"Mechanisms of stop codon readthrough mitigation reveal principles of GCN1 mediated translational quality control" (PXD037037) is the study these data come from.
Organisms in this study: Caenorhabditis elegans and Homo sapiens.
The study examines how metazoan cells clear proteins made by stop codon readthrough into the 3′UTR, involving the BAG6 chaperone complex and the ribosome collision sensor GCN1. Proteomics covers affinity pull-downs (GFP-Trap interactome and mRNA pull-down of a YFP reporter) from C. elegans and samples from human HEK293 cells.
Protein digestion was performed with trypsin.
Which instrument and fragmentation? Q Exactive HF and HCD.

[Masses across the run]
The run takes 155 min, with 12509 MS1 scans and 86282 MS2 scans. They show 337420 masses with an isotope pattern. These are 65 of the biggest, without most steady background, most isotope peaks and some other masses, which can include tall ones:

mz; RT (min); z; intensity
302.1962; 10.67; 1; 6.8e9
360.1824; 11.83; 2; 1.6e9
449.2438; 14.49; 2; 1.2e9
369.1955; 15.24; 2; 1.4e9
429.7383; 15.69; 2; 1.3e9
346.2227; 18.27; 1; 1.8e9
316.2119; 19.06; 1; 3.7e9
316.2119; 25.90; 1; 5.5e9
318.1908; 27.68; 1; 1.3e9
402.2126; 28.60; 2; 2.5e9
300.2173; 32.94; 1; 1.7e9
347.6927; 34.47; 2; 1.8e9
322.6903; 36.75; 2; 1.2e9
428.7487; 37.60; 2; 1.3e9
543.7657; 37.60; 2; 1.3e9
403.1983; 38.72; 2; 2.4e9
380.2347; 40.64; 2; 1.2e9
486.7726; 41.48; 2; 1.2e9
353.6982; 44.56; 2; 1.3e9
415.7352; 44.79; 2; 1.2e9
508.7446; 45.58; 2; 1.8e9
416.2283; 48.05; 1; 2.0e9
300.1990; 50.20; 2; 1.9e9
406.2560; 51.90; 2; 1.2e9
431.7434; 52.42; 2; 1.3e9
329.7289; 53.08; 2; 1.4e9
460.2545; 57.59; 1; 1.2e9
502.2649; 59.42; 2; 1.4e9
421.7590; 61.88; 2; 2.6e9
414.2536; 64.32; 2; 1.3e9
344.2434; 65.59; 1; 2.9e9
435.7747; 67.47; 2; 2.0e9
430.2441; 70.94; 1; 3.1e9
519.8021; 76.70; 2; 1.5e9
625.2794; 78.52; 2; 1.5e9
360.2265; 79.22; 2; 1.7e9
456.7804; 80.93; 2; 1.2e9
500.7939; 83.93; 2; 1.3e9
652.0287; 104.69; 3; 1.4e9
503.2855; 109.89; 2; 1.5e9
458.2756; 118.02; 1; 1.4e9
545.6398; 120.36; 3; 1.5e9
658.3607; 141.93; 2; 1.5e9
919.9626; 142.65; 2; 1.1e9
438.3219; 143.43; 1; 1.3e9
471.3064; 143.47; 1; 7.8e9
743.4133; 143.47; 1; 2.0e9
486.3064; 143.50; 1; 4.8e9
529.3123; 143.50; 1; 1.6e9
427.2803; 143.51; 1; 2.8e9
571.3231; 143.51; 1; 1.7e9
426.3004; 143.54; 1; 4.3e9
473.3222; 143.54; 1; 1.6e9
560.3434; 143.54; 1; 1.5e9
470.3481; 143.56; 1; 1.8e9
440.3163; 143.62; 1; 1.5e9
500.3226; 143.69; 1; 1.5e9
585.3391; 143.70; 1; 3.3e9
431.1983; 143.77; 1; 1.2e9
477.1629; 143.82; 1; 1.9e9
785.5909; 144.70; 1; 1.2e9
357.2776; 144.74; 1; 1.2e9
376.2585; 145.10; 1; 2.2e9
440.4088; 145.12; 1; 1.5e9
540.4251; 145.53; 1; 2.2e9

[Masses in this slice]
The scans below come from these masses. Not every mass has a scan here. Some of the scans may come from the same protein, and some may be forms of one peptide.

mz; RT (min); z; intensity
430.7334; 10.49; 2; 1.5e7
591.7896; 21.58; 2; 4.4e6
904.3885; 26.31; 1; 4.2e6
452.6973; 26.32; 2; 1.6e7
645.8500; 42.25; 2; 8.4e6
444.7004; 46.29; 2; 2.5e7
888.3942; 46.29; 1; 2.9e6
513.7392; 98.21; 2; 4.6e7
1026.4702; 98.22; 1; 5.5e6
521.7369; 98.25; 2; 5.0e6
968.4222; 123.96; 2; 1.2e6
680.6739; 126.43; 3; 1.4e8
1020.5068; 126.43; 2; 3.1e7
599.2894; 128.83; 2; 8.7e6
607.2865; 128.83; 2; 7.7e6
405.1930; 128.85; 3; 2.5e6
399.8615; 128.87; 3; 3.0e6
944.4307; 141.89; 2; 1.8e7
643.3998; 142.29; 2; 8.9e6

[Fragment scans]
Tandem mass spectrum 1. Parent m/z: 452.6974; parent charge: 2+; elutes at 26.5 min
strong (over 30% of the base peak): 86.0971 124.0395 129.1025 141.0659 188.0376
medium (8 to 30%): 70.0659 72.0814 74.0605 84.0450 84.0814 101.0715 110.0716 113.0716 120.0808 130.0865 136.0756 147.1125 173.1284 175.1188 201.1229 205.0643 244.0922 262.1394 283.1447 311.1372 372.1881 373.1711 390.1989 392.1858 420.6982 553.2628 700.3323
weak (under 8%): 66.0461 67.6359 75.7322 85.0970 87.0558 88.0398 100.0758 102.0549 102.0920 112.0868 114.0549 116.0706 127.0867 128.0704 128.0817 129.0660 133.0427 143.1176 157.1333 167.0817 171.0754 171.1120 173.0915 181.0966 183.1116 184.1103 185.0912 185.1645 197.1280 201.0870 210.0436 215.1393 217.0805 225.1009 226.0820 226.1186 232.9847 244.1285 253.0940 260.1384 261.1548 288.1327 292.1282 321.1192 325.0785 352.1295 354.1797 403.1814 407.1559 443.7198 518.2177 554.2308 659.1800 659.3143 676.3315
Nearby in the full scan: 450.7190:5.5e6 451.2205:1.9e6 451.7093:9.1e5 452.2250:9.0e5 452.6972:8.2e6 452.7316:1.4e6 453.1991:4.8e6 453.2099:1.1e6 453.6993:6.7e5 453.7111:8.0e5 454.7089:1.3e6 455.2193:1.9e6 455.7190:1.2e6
Hits:
  GM[Oxidation]FYQDK [very strong]
Peak assignments: y1-H2O 129.10; b2-CH4SO 141.07; b2 205.06; y1 147.11; imm(K-NH3) 84.08; y2 262.14; y5 700.33; imm(Q) 101.07; y3-NH3 373.17; imm(Y) 136.08; y1-NH3 130.09; y4 553.26; imm(F) 120.08; y3-H2O 372.19; y3 390.20; p-CH4SO(2+) 420.70; imm(Q-NH3) 84.05; b3-CH4SO 288.13; internal YQD 407.16; y2-H2O 244.13; imm(D) 88.04; b3 352.13

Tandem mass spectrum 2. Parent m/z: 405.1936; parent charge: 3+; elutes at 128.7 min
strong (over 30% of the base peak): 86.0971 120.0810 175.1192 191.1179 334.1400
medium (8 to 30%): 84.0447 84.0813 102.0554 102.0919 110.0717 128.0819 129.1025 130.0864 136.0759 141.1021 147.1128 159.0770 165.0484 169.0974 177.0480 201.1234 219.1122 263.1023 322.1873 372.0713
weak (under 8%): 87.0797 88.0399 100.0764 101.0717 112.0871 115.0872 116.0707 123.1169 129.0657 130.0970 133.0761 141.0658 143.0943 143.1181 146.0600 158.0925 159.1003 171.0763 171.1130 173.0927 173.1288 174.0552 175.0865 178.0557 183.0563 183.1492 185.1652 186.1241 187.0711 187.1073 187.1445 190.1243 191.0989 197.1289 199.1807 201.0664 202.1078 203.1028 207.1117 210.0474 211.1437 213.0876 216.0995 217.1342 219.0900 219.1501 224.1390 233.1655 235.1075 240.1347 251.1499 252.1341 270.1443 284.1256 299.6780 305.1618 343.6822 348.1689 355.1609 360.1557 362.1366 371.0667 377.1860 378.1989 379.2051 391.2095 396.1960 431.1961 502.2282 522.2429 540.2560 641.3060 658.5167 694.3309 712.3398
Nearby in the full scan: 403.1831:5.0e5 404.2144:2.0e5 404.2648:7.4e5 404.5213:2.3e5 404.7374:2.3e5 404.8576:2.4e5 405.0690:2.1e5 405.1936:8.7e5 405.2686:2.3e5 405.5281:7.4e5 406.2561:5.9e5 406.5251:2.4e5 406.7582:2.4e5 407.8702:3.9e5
Hits:
  AFDAPATW[Dioxidation]FR [strong]
Peak assignments: imm(F) 120.08; a2 191.12; b3 334.14; y1 175.12; y2 322.19; b2 219.11; y6-H2O(2+) 396.20; y1-NH3 158.09; internal PAT-H2O 252.13; y2-NH3 305.16; imm(R-NH3) 112.09; imm(D) 88.04; y3 540.26; b5 502.23; internal DAPA 355.16; internal APA 240.13; internal DAP 284.13; internal PAT 270.14; y5-H2O 694.33; y3-H2O 522.24; y4 641.31; y5 712.34

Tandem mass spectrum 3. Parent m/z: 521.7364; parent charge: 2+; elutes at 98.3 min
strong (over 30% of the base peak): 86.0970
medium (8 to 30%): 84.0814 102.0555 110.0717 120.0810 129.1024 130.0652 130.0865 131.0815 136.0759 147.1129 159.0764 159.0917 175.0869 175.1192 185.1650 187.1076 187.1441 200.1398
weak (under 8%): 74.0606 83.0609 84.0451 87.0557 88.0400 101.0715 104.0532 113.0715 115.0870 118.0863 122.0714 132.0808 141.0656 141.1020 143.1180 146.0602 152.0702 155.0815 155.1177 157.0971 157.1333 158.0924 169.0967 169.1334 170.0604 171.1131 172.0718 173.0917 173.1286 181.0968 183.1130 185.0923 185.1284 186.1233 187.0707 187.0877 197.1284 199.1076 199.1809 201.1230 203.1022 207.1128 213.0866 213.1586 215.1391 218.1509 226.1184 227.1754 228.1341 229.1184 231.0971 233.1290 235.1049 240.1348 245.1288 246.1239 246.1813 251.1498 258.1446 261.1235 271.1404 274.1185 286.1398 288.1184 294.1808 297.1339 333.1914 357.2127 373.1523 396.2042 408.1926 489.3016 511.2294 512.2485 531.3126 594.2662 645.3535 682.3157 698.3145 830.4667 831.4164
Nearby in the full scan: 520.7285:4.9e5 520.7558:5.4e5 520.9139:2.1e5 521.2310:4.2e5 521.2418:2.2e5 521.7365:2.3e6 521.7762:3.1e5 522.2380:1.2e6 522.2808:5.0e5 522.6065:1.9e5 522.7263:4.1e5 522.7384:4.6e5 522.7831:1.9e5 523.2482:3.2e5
Hits: no reliable match

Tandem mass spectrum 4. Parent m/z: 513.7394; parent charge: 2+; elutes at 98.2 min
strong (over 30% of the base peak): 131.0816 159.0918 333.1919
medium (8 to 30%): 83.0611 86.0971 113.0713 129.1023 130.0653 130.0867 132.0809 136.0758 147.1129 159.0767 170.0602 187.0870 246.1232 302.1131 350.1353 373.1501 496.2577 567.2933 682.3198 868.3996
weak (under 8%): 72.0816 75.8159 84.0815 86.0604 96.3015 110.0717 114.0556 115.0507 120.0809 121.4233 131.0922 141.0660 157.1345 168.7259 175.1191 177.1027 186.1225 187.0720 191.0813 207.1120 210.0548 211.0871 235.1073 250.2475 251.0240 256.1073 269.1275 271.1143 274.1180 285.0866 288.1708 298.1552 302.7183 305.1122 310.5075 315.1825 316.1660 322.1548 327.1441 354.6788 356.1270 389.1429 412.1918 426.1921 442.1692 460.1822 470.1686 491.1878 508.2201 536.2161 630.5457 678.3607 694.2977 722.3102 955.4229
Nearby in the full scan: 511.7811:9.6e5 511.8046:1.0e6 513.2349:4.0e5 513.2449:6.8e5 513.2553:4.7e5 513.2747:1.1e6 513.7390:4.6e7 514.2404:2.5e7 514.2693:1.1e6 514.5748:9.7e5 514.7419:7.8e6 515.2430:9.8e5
Hits:
  ASWDAYWK [very strong]
Peak assignments: imm(W) 159.09; y2 333.19; a2 131.08; y5 682.32; imm(Y) 136.08; b2 159.08; y1 147.11; y4 567.29; internal WDA 373.15; internal SW-CO 246.12; internal DAY 350.14; y3 496.26; internal WD 302.11; y1-NH3 130.09; y6 868.40; y1-H2O 129.10; y6-NH3(2+) 426.19; internal SW 274.12; y2-NH3 316.17; internal WDAY 536.22; imm(K-NH3) 84.08; internal SWD 389.14; internal AY-CO 207.11; b4-H2O 442.17; y7 955.42; internal SW-H2O 256.11; b4 460.18; y2-H2O 315.18; b3-H2O 327.14; internal DA 187.07; b2-H2O 141.07; internal AY 235.11

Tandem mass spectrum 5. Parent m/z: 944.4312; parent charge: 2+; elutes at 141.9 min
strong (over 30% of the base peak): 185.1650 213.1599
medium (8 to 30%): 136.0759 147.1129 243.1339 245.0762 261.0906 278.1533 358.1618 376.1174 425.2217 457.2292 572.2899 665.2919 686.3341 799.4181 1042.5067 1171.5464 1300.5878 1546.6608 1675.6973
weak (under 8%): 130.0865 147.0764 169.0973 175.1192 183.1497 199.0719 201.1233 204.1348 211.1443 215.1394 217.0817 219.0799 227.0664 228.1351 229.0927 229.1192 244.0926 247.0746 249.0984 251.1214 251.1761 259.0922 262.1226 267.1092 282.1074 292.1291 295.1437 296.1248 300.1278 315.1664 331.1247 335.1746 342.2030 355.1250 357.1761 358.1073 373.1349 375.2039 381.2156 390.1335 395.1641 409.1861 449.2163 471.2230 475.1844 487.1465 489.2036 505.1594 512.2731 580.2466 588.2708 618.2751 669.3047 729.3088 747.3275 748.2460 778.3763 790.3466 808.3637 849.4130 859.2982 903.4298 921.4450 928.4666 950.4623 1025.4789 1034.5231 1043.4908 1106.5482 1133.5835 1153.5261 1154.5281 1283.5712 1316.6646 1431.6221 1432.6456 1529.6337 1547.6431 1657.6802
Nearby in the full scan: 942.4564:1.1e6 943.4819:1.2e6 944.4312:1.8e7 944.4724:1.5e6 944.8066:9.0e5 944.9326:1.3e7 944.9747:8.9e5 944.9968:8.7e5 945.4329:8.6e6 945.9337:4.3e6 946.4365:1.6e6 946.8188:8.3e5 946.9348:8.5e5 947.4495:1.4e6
Hits:
  VIEDMEENELNFFMK [very strong]
Peak assignments: a2 185.17; b2 213.16; y3 425.22; y5 686.33; y2 278.15; y4 572.29; y1 147.11; y6 799.42; internal IED 358.16; y9 1171.55; internal ED 245.08; b4 457.23; y10 1300.59; y8 1042.51; y13 1675.70; internal EDM 376.12; y12 1546.66; internal IE 243.13; internal ME 261.09; internal EDM-H2O 358.11; y7 928.47; y1-NH3 130.09; internal IE-CO 215.14; b3 342.20; y11 1431.62; internal NFF 409.19; internal EN 244.09; internal EDME 505.16; internal FF 295.14; internal DM-CO 219.08; internal NEL 357.18; internal ED-H2O 227.07; internal DM 247.07; internal EEN-H2O 355.13; internal EE 259.09; internal EEN 373.13; internal LNF 375.20; internal LN 228.14; y9-NH3 1154.53; y5-NH3 669.30; y13-H2O 1657.68; y8-NH3 1025.48; y9-H2O 1153.53; y10-NH3 1283.57; b5 588.27; internal ED-CO 217.08; internal MEE 390.13; internal IEDM 489.20; internal NELN 471.22; y12-NH3 1529.63

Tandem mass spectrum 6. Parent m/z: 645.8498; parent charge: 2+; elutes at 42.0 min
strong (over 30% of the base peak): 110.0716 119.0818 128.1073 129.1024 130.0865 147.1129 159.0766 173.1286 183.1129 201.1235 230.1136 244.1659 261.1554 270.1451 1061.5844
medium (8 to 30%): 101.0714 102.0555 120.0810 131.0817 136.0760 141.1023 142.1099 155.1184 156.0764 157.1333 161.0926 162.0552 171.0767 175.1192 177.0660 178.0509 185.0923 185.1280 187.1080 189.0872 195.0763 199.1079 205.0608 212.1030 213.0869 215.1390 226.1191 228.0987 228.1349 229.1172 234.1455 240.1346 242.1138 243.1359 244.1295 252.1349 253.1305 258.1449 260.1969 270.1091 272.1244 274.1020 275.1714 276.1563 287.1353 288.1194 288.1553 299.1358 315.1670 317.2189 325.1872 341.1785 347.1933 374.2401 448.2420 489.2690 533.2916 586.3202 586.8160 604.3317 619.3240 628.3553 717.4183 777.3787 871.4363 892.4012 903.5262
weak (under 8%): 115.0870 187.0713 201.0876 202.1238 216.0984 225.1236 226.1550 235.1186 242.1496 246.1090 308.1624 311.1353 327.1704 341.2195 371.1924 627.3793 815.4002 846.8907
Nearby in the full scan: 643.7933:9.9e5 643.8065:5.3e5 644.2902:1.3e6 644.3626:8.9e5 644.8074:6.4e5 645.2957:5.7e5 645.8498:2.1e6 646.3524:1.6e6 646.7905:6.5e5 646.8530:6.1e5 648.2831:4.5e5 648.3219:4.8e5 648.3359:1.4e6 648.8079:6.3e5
Hits:
  TQGTK[Carboxymethyl]IASEGLK [moderate]
Peak assignments: y1-H2O 129.10; y1 147.11; b2 230.11; y1-NH3 130.09; y10 1061.58; y6 604.33; imm(Q) 101.07; y7 717.42; b2-H2O 212.10; y2 260.20; internal ASE 288.12; y5 533.29; y3 317.22; b3 287.14; y11-NH3(2+) 586.82; imm(E) 102.06; b3-NH3 270.11; internal SEG 274.10; y6-H2O 586.32; b2-NH3 213.09; b7-NH3(2+) 371.19

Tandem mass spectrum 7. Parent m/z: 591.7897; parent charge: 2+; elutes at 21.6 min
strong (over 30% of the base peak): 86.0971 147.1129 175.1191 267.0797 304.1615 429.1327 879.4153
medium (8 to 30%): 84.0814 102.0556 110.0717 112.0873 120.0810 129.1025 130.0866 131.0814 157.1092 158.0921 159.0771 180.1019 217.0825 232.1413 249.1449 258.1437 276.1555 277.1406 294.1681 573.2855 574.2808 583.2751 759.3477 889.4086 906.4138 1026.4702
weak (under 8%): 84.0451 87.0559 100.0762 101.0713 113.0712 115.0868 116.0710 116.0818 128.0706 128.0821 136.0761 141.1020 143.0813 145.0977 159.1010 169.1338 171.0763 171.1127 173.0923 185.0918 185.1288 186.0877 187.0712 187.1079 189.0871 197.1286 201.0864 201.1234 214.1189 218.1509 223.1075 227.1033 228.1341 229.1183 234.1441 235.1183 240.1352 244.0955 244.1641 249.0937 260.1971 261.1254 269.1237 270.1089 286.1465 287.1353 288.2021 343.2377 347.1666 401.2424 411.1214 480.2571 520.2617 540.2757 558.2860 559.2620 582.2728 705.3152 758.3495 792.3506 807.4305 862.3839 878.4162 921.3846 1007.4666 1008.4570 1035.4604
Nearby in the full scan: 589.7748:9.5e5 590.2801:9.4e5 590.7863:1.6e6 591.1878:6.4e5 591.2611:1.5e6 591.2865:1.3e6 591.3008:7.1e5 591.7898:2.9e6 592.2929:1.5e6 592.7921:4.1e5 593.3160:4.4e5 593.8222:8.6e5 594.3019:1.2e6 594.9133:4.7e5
Hits:
  RHPEIMDER [very strong]
Peak assignments: y2 304.16; b7 879.42; y1 175.12; imm(L/I) 86.10; y7 889.41; imm(H) 110.07; imm(E) 102.06; y1-H2O 157.11; p-NH3(2+) 583.28; y8 1026.47; imm(R-NH3) 112.09; b2-NH3 277.14; b2 294.17; b2-H2O 276.16; y1-NH3 158.09; b4 520.26; imm(E-H2O) 84.05; y6 792.35; b7-NH3 862.38; y2-NH3 287.14; b8 1008.46

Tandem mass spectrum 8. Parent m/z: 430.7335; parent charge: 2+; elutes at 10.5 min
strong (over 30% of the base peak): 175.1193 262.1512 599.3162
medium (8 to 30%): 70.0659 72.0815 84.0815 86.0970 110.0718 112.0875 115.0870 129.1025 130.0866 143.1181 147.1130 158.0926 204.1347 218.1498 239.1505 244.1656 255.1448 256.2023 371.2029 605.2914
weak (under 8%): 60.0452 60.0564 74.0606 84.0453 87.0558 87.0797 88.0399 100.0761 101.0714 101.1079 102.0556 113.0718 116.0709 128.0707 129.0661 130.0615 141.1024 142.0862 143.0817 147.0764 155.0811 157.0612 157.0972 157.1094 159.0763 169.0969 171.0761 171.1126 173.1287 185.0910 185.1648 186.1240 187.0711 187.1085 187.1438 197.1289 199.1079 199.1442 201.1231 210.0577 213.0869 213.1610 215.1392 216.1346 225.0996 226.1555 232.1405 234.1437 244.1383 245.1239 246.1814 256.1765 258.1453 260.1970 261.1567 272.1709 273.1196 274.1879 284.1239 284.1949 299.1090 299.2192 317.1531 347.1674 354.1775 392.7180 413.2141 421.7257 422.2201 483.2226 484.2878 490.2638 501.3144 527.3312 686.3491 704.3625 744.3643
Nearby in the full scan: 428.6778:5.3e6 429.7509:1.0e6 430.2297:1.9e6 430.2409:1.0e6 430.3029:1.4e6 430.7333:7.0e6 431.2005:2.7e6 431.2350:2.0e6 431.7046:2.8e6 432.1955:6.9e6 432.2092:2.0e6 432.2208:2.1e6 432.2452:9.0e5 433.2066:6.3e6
Hits:
  VRDIDSR [strong]
Peak assignments: y2 262.15; b5 599.32; y1 175.12; imm(V) 72.08; imm(L/I) 86.10; b2-NH3 239.15; y1-NH3 158.09; imm(R-NH3) 112.09; y5 605.29; b3 371.20; y2-NH3 245.12; imm(D) 88.04; b3-NH3 354.18; y4 490.26; p-NH3(2+) 422.22; y6-NH3 744.36; imm(S) 60.05; p-H2O(2+) 421.73; b6 686.35; b2 256.18; y2-H2O 244.14; b4 484.29; y1-H2O 157.11

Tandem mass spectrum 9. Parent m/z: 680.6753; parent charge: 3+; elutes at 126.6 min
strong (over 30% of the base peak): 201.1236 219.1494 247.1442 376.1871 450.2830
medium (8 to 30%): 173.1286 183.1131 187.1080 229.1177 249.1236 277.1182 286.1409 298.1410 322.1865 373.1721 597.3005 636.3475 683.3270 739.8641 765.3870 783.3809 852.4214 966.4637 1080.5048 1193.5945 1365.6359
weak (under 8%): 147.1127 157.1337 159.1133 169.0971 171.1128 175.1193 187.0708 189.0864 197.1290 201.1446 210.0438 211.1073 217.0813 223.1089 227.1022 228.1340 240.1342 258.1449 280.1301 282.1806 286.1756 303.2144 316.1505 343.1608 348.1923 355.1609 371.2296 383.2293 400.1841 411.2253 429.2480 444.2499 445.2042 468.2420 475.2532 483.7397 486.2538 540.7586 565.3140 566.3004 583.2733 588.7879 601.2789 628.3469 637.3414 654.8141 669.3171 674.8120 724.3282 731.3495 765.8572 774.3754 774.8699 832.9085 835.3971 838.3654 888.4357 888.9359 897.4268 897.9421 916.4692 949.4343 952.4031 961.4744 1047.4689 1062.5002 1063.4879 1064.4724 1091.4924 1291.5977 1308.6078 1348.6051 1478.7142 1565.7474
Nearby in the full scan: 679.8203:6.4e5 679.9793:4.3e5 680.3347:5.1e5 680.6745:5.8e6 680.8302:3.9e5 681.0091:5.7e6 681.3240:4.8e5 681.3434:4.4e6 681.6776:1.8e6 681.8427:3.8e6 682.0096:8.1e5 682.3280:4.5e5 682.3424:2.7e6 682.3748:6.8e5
Hits:
  VFEVSLGDLNNSEADFRK [very strong]
Peak assignments: a2 219.15; b2 247.14; y3 450.28; internal SL 201.12; b3 376.19; internal FE 277.12; internal SL-CO 173.13; y9 1080.50; y12 1365.64; y7 852.42; y14(2+) 783.38; y8 966.46; y12(2+) 683.33; internal FE-CO 249.12; y5 636.35; internal VS 187.11; internal EVS-H2O 298.14; internal LGD 286.14; y10 1193.59; internal SLGD 373.17; internal SL-H2O 183.11; y10(2+) 597.30; y6 765.39; y13(2+) 739.86; internal EV 229.12; y4 565.31; y12-NH3(2+) 674.81; internal EVS 316.15; y9-NH3 1063.49; y1 147.11; internal SLG 258.14; y2 303.21; y9(2+) 540.76; internal EV-H2O 211.11; internal SE 217.08; y12-NH3 1348.61; y16(2+) 897.43; y14-NH3(2+) 774.87; y15(2+) 832.91; internal LN 228.13; y11 1308.61; y8-NH3 949.43; y14 1565.75; internal SE-CO 189.09; y16-NH3(2+) 888.94; internal LG 171.11; y13-NH3(2+) 731.35; y11(2+) 654.81; y16-H2O(2+) 888.44; internal GDLN 400.18; y10-NH3(2+) 588.79; a3 348.19; internal DLN 343.16; b4 475.25; y14-H2O(2+) 774.38; y13 1478.71; y9-H2O 1062.50; y8(2+) 483.74; internal VS-H2O 169.10; internal AD 187.07; y7-NH3 835.40; internal VS-CO 159.11; y11-NH3 1291.60; internal SLG-H2O 240.13

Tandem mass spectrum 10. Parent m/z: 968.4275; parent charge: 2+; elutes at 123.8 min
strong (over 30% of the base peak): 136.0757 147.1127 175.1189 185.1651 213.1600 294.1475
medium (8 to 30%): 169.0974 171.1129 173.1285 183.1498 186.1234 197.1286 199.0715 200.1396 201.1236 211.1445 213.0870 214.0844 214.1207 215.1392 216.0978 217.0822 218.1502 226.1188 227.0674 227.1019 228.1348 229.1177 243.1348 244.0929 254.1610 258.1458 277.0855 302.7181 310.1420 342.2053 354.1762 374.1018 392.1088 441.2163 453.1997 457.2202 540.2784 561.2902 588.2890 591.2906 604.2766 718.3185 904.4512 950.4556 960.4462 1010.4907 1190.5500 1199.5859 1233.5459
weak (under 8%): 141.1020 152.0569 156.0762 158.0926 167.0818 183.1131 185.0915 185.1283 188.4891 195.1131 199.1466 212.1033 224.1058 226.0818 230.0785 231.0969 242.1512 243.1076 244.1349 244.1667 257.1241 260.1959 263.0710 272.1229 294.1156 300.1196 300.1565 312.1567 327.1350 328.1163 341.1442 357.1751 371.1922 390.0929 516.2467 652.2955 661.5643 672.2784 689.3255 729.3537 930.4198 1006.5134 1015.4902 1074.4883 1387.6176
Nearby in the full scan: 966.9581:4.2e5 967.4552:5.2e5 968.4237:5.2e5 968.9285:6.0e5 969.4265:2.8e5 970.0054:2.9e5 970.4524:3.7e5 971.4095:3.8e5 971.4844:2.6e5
Relative to scan 5, this peptide measures about 47.99 Da heavier. Recurring here: scan 5's b2, b3, b4 and y1.
Hits:
  VIEDM[Oxidation]EENELNFFM[Dioxidation]K [strong]
Peak assignments: a2 185.17; y1 147.11; b2 213.16; y5 718.32; internal EDM[Oxidation]-H2O 374.10; y7 960.45; b4 457.22; b3 342.21; y2 310.14; internal EDM[Oxidation] 392.11; y8 1074.49; internal NEL 357.18

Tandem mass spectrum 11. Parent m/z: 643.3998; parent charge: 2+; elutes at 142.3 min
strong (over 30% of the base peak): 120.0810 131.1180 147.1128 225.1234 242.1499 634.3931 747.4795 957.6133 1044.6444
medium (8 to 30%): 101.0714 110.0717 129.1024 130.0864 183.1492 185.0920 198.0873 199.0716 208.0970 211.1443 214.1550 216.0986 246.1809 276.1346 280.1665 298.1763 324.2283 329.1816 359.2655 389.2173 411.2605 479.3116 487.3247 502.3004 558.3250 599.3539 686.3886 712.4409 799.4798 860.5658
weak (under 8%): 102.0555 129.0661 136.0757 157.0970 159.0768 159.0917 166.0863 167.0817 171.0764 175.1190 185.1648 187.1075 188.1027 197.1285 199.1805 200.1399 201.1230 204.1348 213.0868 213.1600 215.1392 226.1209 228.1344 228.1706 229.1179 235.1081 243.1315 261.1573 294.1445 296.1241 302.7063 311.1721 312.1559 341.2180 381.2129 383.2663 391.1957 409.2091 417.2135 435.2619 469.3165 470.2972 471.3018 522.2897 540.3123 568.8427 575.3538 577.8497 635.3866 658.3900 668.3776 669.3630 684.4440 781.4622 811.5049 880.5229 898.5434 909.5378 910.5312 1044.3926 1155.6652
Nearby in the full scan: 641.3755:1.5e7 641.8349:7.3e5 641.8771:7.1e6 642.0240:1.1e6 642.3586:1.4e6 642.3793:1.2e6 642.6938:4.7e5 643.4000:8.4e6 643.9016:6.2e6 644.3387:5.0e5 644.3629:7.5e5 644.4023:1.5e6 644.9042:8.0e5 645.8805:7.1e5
Hits:
  IQSPLLFQLVK [very strong]
Peak assignments: b2 242.15; y9 1044.64; b2-NH3 225.12; y8 957.61; y5 634.39; imm(F) 120.08; y1 147.11; y6 747.48; internal QS 216.10; b3 329.18; internal LFQ 389.22; internal SPL 298.18; internal PL 211.14; internal PL-CO 183.15; internal PLL 324.23; y1-H2O 129.10; internal PLLFQL 712.44; y4 487.32; internal FQ 276.13; internal PLLFQ 599.35; internal SPLL 411.26; y8(2+) 479.31; y1-NH3 130.09; y7 860.57; imm(Q) 101.07; y2 246.18; internal SPL-H2O 280.17; y3 359.27; internal QS-H2O 198.09; internal LLFQ 502.30; internal SP 185.09; a2 214.16; b4-NH3 409.21; internal QS-CO 188.10; internal SP-CO 157.10; b5-NH3 522.29; b3-NH3 312.16; y4-NH3 470.30; b7-H2O 781.46; y10-H2O(2+) 577.85; internal QLV 341.22; y4-H2O 469.32; internal SP-H2O 167.08; internal LF 261.16; internal LV 213.16; b3-H2O 311.17; internal LV-CO 185.16; y2-H2O 228.17

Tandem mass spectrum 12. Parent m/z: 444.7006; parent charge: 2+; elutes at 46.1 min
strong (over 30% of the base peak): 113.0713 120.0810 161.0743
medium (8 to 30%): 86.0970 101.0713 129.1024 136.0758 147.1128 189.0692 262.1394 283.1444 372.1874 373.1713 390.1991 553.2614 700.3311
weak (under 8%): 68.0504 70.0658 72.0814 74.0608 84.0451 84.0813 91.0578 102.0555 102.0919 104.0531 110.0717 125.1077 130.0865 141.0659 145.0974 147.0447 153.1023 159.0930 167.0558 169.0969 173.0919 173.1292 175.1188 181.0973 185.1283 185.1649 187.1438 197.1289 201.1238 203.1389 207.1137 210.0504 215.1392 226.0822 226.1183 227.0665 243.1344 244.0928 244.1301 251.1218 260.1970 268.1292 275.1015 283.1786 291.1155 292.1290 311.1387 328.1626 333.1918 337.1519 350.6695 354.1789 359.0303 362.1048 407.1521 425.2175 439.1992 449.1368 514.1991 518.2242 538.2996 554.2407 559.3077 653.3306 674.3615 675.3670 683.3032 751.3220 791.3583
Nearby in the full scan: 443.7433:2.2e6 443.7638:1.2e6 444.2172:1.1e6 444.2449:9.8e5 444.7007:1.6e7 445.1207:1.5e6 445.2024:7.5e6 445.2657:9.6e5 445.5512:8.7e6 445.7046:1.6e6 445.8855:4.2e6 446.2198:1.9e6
Relative to scan 1, the neutral mass is about 15.99 Da lighter. The peaks in common include that scan's y1, y2, y3, y4 and y5. Moved by the same mass: that scan's b2 to 189.07.
Hits:
  GMFYQDK [very strong]
Peak assignments: imm(F) 120.08; a2 161.07; imm(Y) 136.08; y4 553.26; y5 700.33; y3-NH3 373.17; y2 262.14; internal FY-CO 283.14; y1 147.11; b2 189.07; y3-H2O 372.19; imm(Q) 101.07; y1-H2O 129.10; y3 390.20; y1-NH3 130.09; imm(K-NH3) 84.08; internal QD 244.09; internal FY 311.14; internal YQ 292.13; imm(M) 104.05; imm(Q-NH3) 84.05; internal FYQ 439.20; y4-H2O(2+) 268.13; y2-H2O 244.13; y5(2+) 350.67; y5-NH3 683.30

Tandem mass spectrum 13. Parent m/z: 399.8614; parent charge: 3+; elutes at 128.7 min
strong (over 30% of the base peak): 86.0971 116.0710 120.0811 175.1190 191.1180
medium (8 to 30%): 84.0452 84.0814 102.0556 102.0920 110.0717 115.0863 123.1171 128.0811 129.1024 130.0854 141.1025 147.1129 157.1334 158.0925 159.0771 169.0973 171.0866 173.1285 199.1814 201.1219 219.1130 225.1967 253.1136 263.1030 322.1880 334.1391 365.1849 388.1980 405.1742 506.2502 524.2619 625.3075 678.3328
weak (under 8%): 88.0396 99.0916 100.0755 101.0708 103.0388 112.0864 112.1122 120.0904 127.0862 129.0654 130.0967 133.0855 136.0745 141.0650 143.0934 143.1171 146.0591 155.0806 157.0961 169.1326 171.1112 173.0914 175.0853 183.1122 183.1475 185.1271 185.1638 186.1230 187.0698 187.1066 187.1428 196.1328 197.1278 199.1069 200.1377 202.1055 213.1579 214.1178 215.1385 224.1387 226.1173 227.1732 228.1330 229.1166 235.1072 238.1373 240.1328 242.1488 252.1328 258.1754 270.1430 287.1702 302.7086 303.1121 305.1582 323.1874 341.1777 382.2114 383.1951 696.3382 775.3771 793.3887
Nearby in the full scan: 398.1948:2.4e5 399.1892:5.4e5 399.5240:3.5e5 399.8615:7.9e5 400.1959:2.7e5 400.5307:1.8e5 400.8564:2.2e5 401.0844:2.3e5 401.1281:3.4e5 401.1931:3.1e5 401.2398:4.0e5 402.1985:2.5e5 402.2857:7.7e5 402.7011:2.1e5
Relative to scan 2, this peptide measures about 16.00 Da lighter. Shared peaks include that scan's b2, b3, y1 and y2. Shifted by that mass: scan 2's y3 to 524.26, y4 to 625.31, y5 to 696.34.
Hits:
  AFDAPATW[Oxidation]FR [strong]
Peak assignments: imm(F) 120.08; y1 175.12; a2 191.12; b3 334.14; y2 322.19; y6-H2O(2+) 388.20; y4 625.31; b2 219.11; y3 524.26; y5-H2O 678.33; y3-H2O 506.25; y1-NH3 158.09; b4 405.17; internal PAT-H2O 252.13; imm(R-NH3) 112.09; internal PAT 270.14; y5 696.34; internal APA 240.13; y6-H2O 775.38; y6 793.39; imm(D) 88.04; y2-NH3 305.16

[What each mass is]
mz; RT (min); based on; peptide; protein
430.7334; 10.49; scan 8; VRDIDSR; ndub-10
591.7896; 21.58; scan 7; RHPEIMDER; ndub-10
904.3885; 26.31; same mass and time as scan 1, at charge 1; GM[Oxidation]FYQDK; ndub-10
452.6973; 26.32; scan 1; GM[Oxidation]FYQDK; ndub-10
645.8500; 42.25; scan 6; TQGTK[Carboxymethyl]IASEGLK (uncertain); rps-3A, if the peptide is right
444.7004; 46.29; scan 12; GMFYQDK; ndub-10
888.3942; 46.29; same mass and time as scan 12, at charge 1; GMFYQDK; ndub-10
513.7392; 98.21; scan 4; ASWDAYWK; ndub-10
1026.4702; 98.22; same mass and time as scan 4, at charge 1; ASWDAYWK; ndub-10
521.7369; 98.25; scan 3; unknown; -
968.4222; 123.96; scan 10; VIEDM[Oxidation]EENELNFFM[Dioxidation]K; ndub-10
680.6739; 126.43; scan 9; VFEVSLGDLNNSEADFRK; rps-3A
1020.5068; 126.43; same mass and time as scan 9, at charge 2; VFEVSLGDLNNSEADFRK; rps-3A
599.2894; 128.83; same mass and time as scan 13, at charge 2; AFDAPATW[Oxidation]FR; ndub-10
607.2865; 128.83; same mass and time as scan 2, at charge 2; AFDAPATW[Dioxidation]FR; ndub-10
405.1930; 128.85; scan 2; AFDAPATW[Dioxidation]FR; ndub-10
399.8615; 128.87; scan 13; AFDAPATW[Oxidation]FR; ndub-10
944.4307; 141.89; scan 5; VIEDMEENELNFFMK; ndub-10
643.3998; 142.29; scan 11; IQSPLLFQLVK; Glycosyl hydrolase family 63 C-terminal domain-containing protein (Q21662)

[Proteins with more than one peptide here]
- Scans 1, 2, 4, 5, 7, 8, 10, 12 and 13: 6 peptides of NADH dehydrogenase [ubiquinone] 1 beta subcomplex subunit 10 (ndub-10, Q93831). These scans cover residues 15-29, 43-52, 131-145, 171-179 and 203-209 of its 260 residues.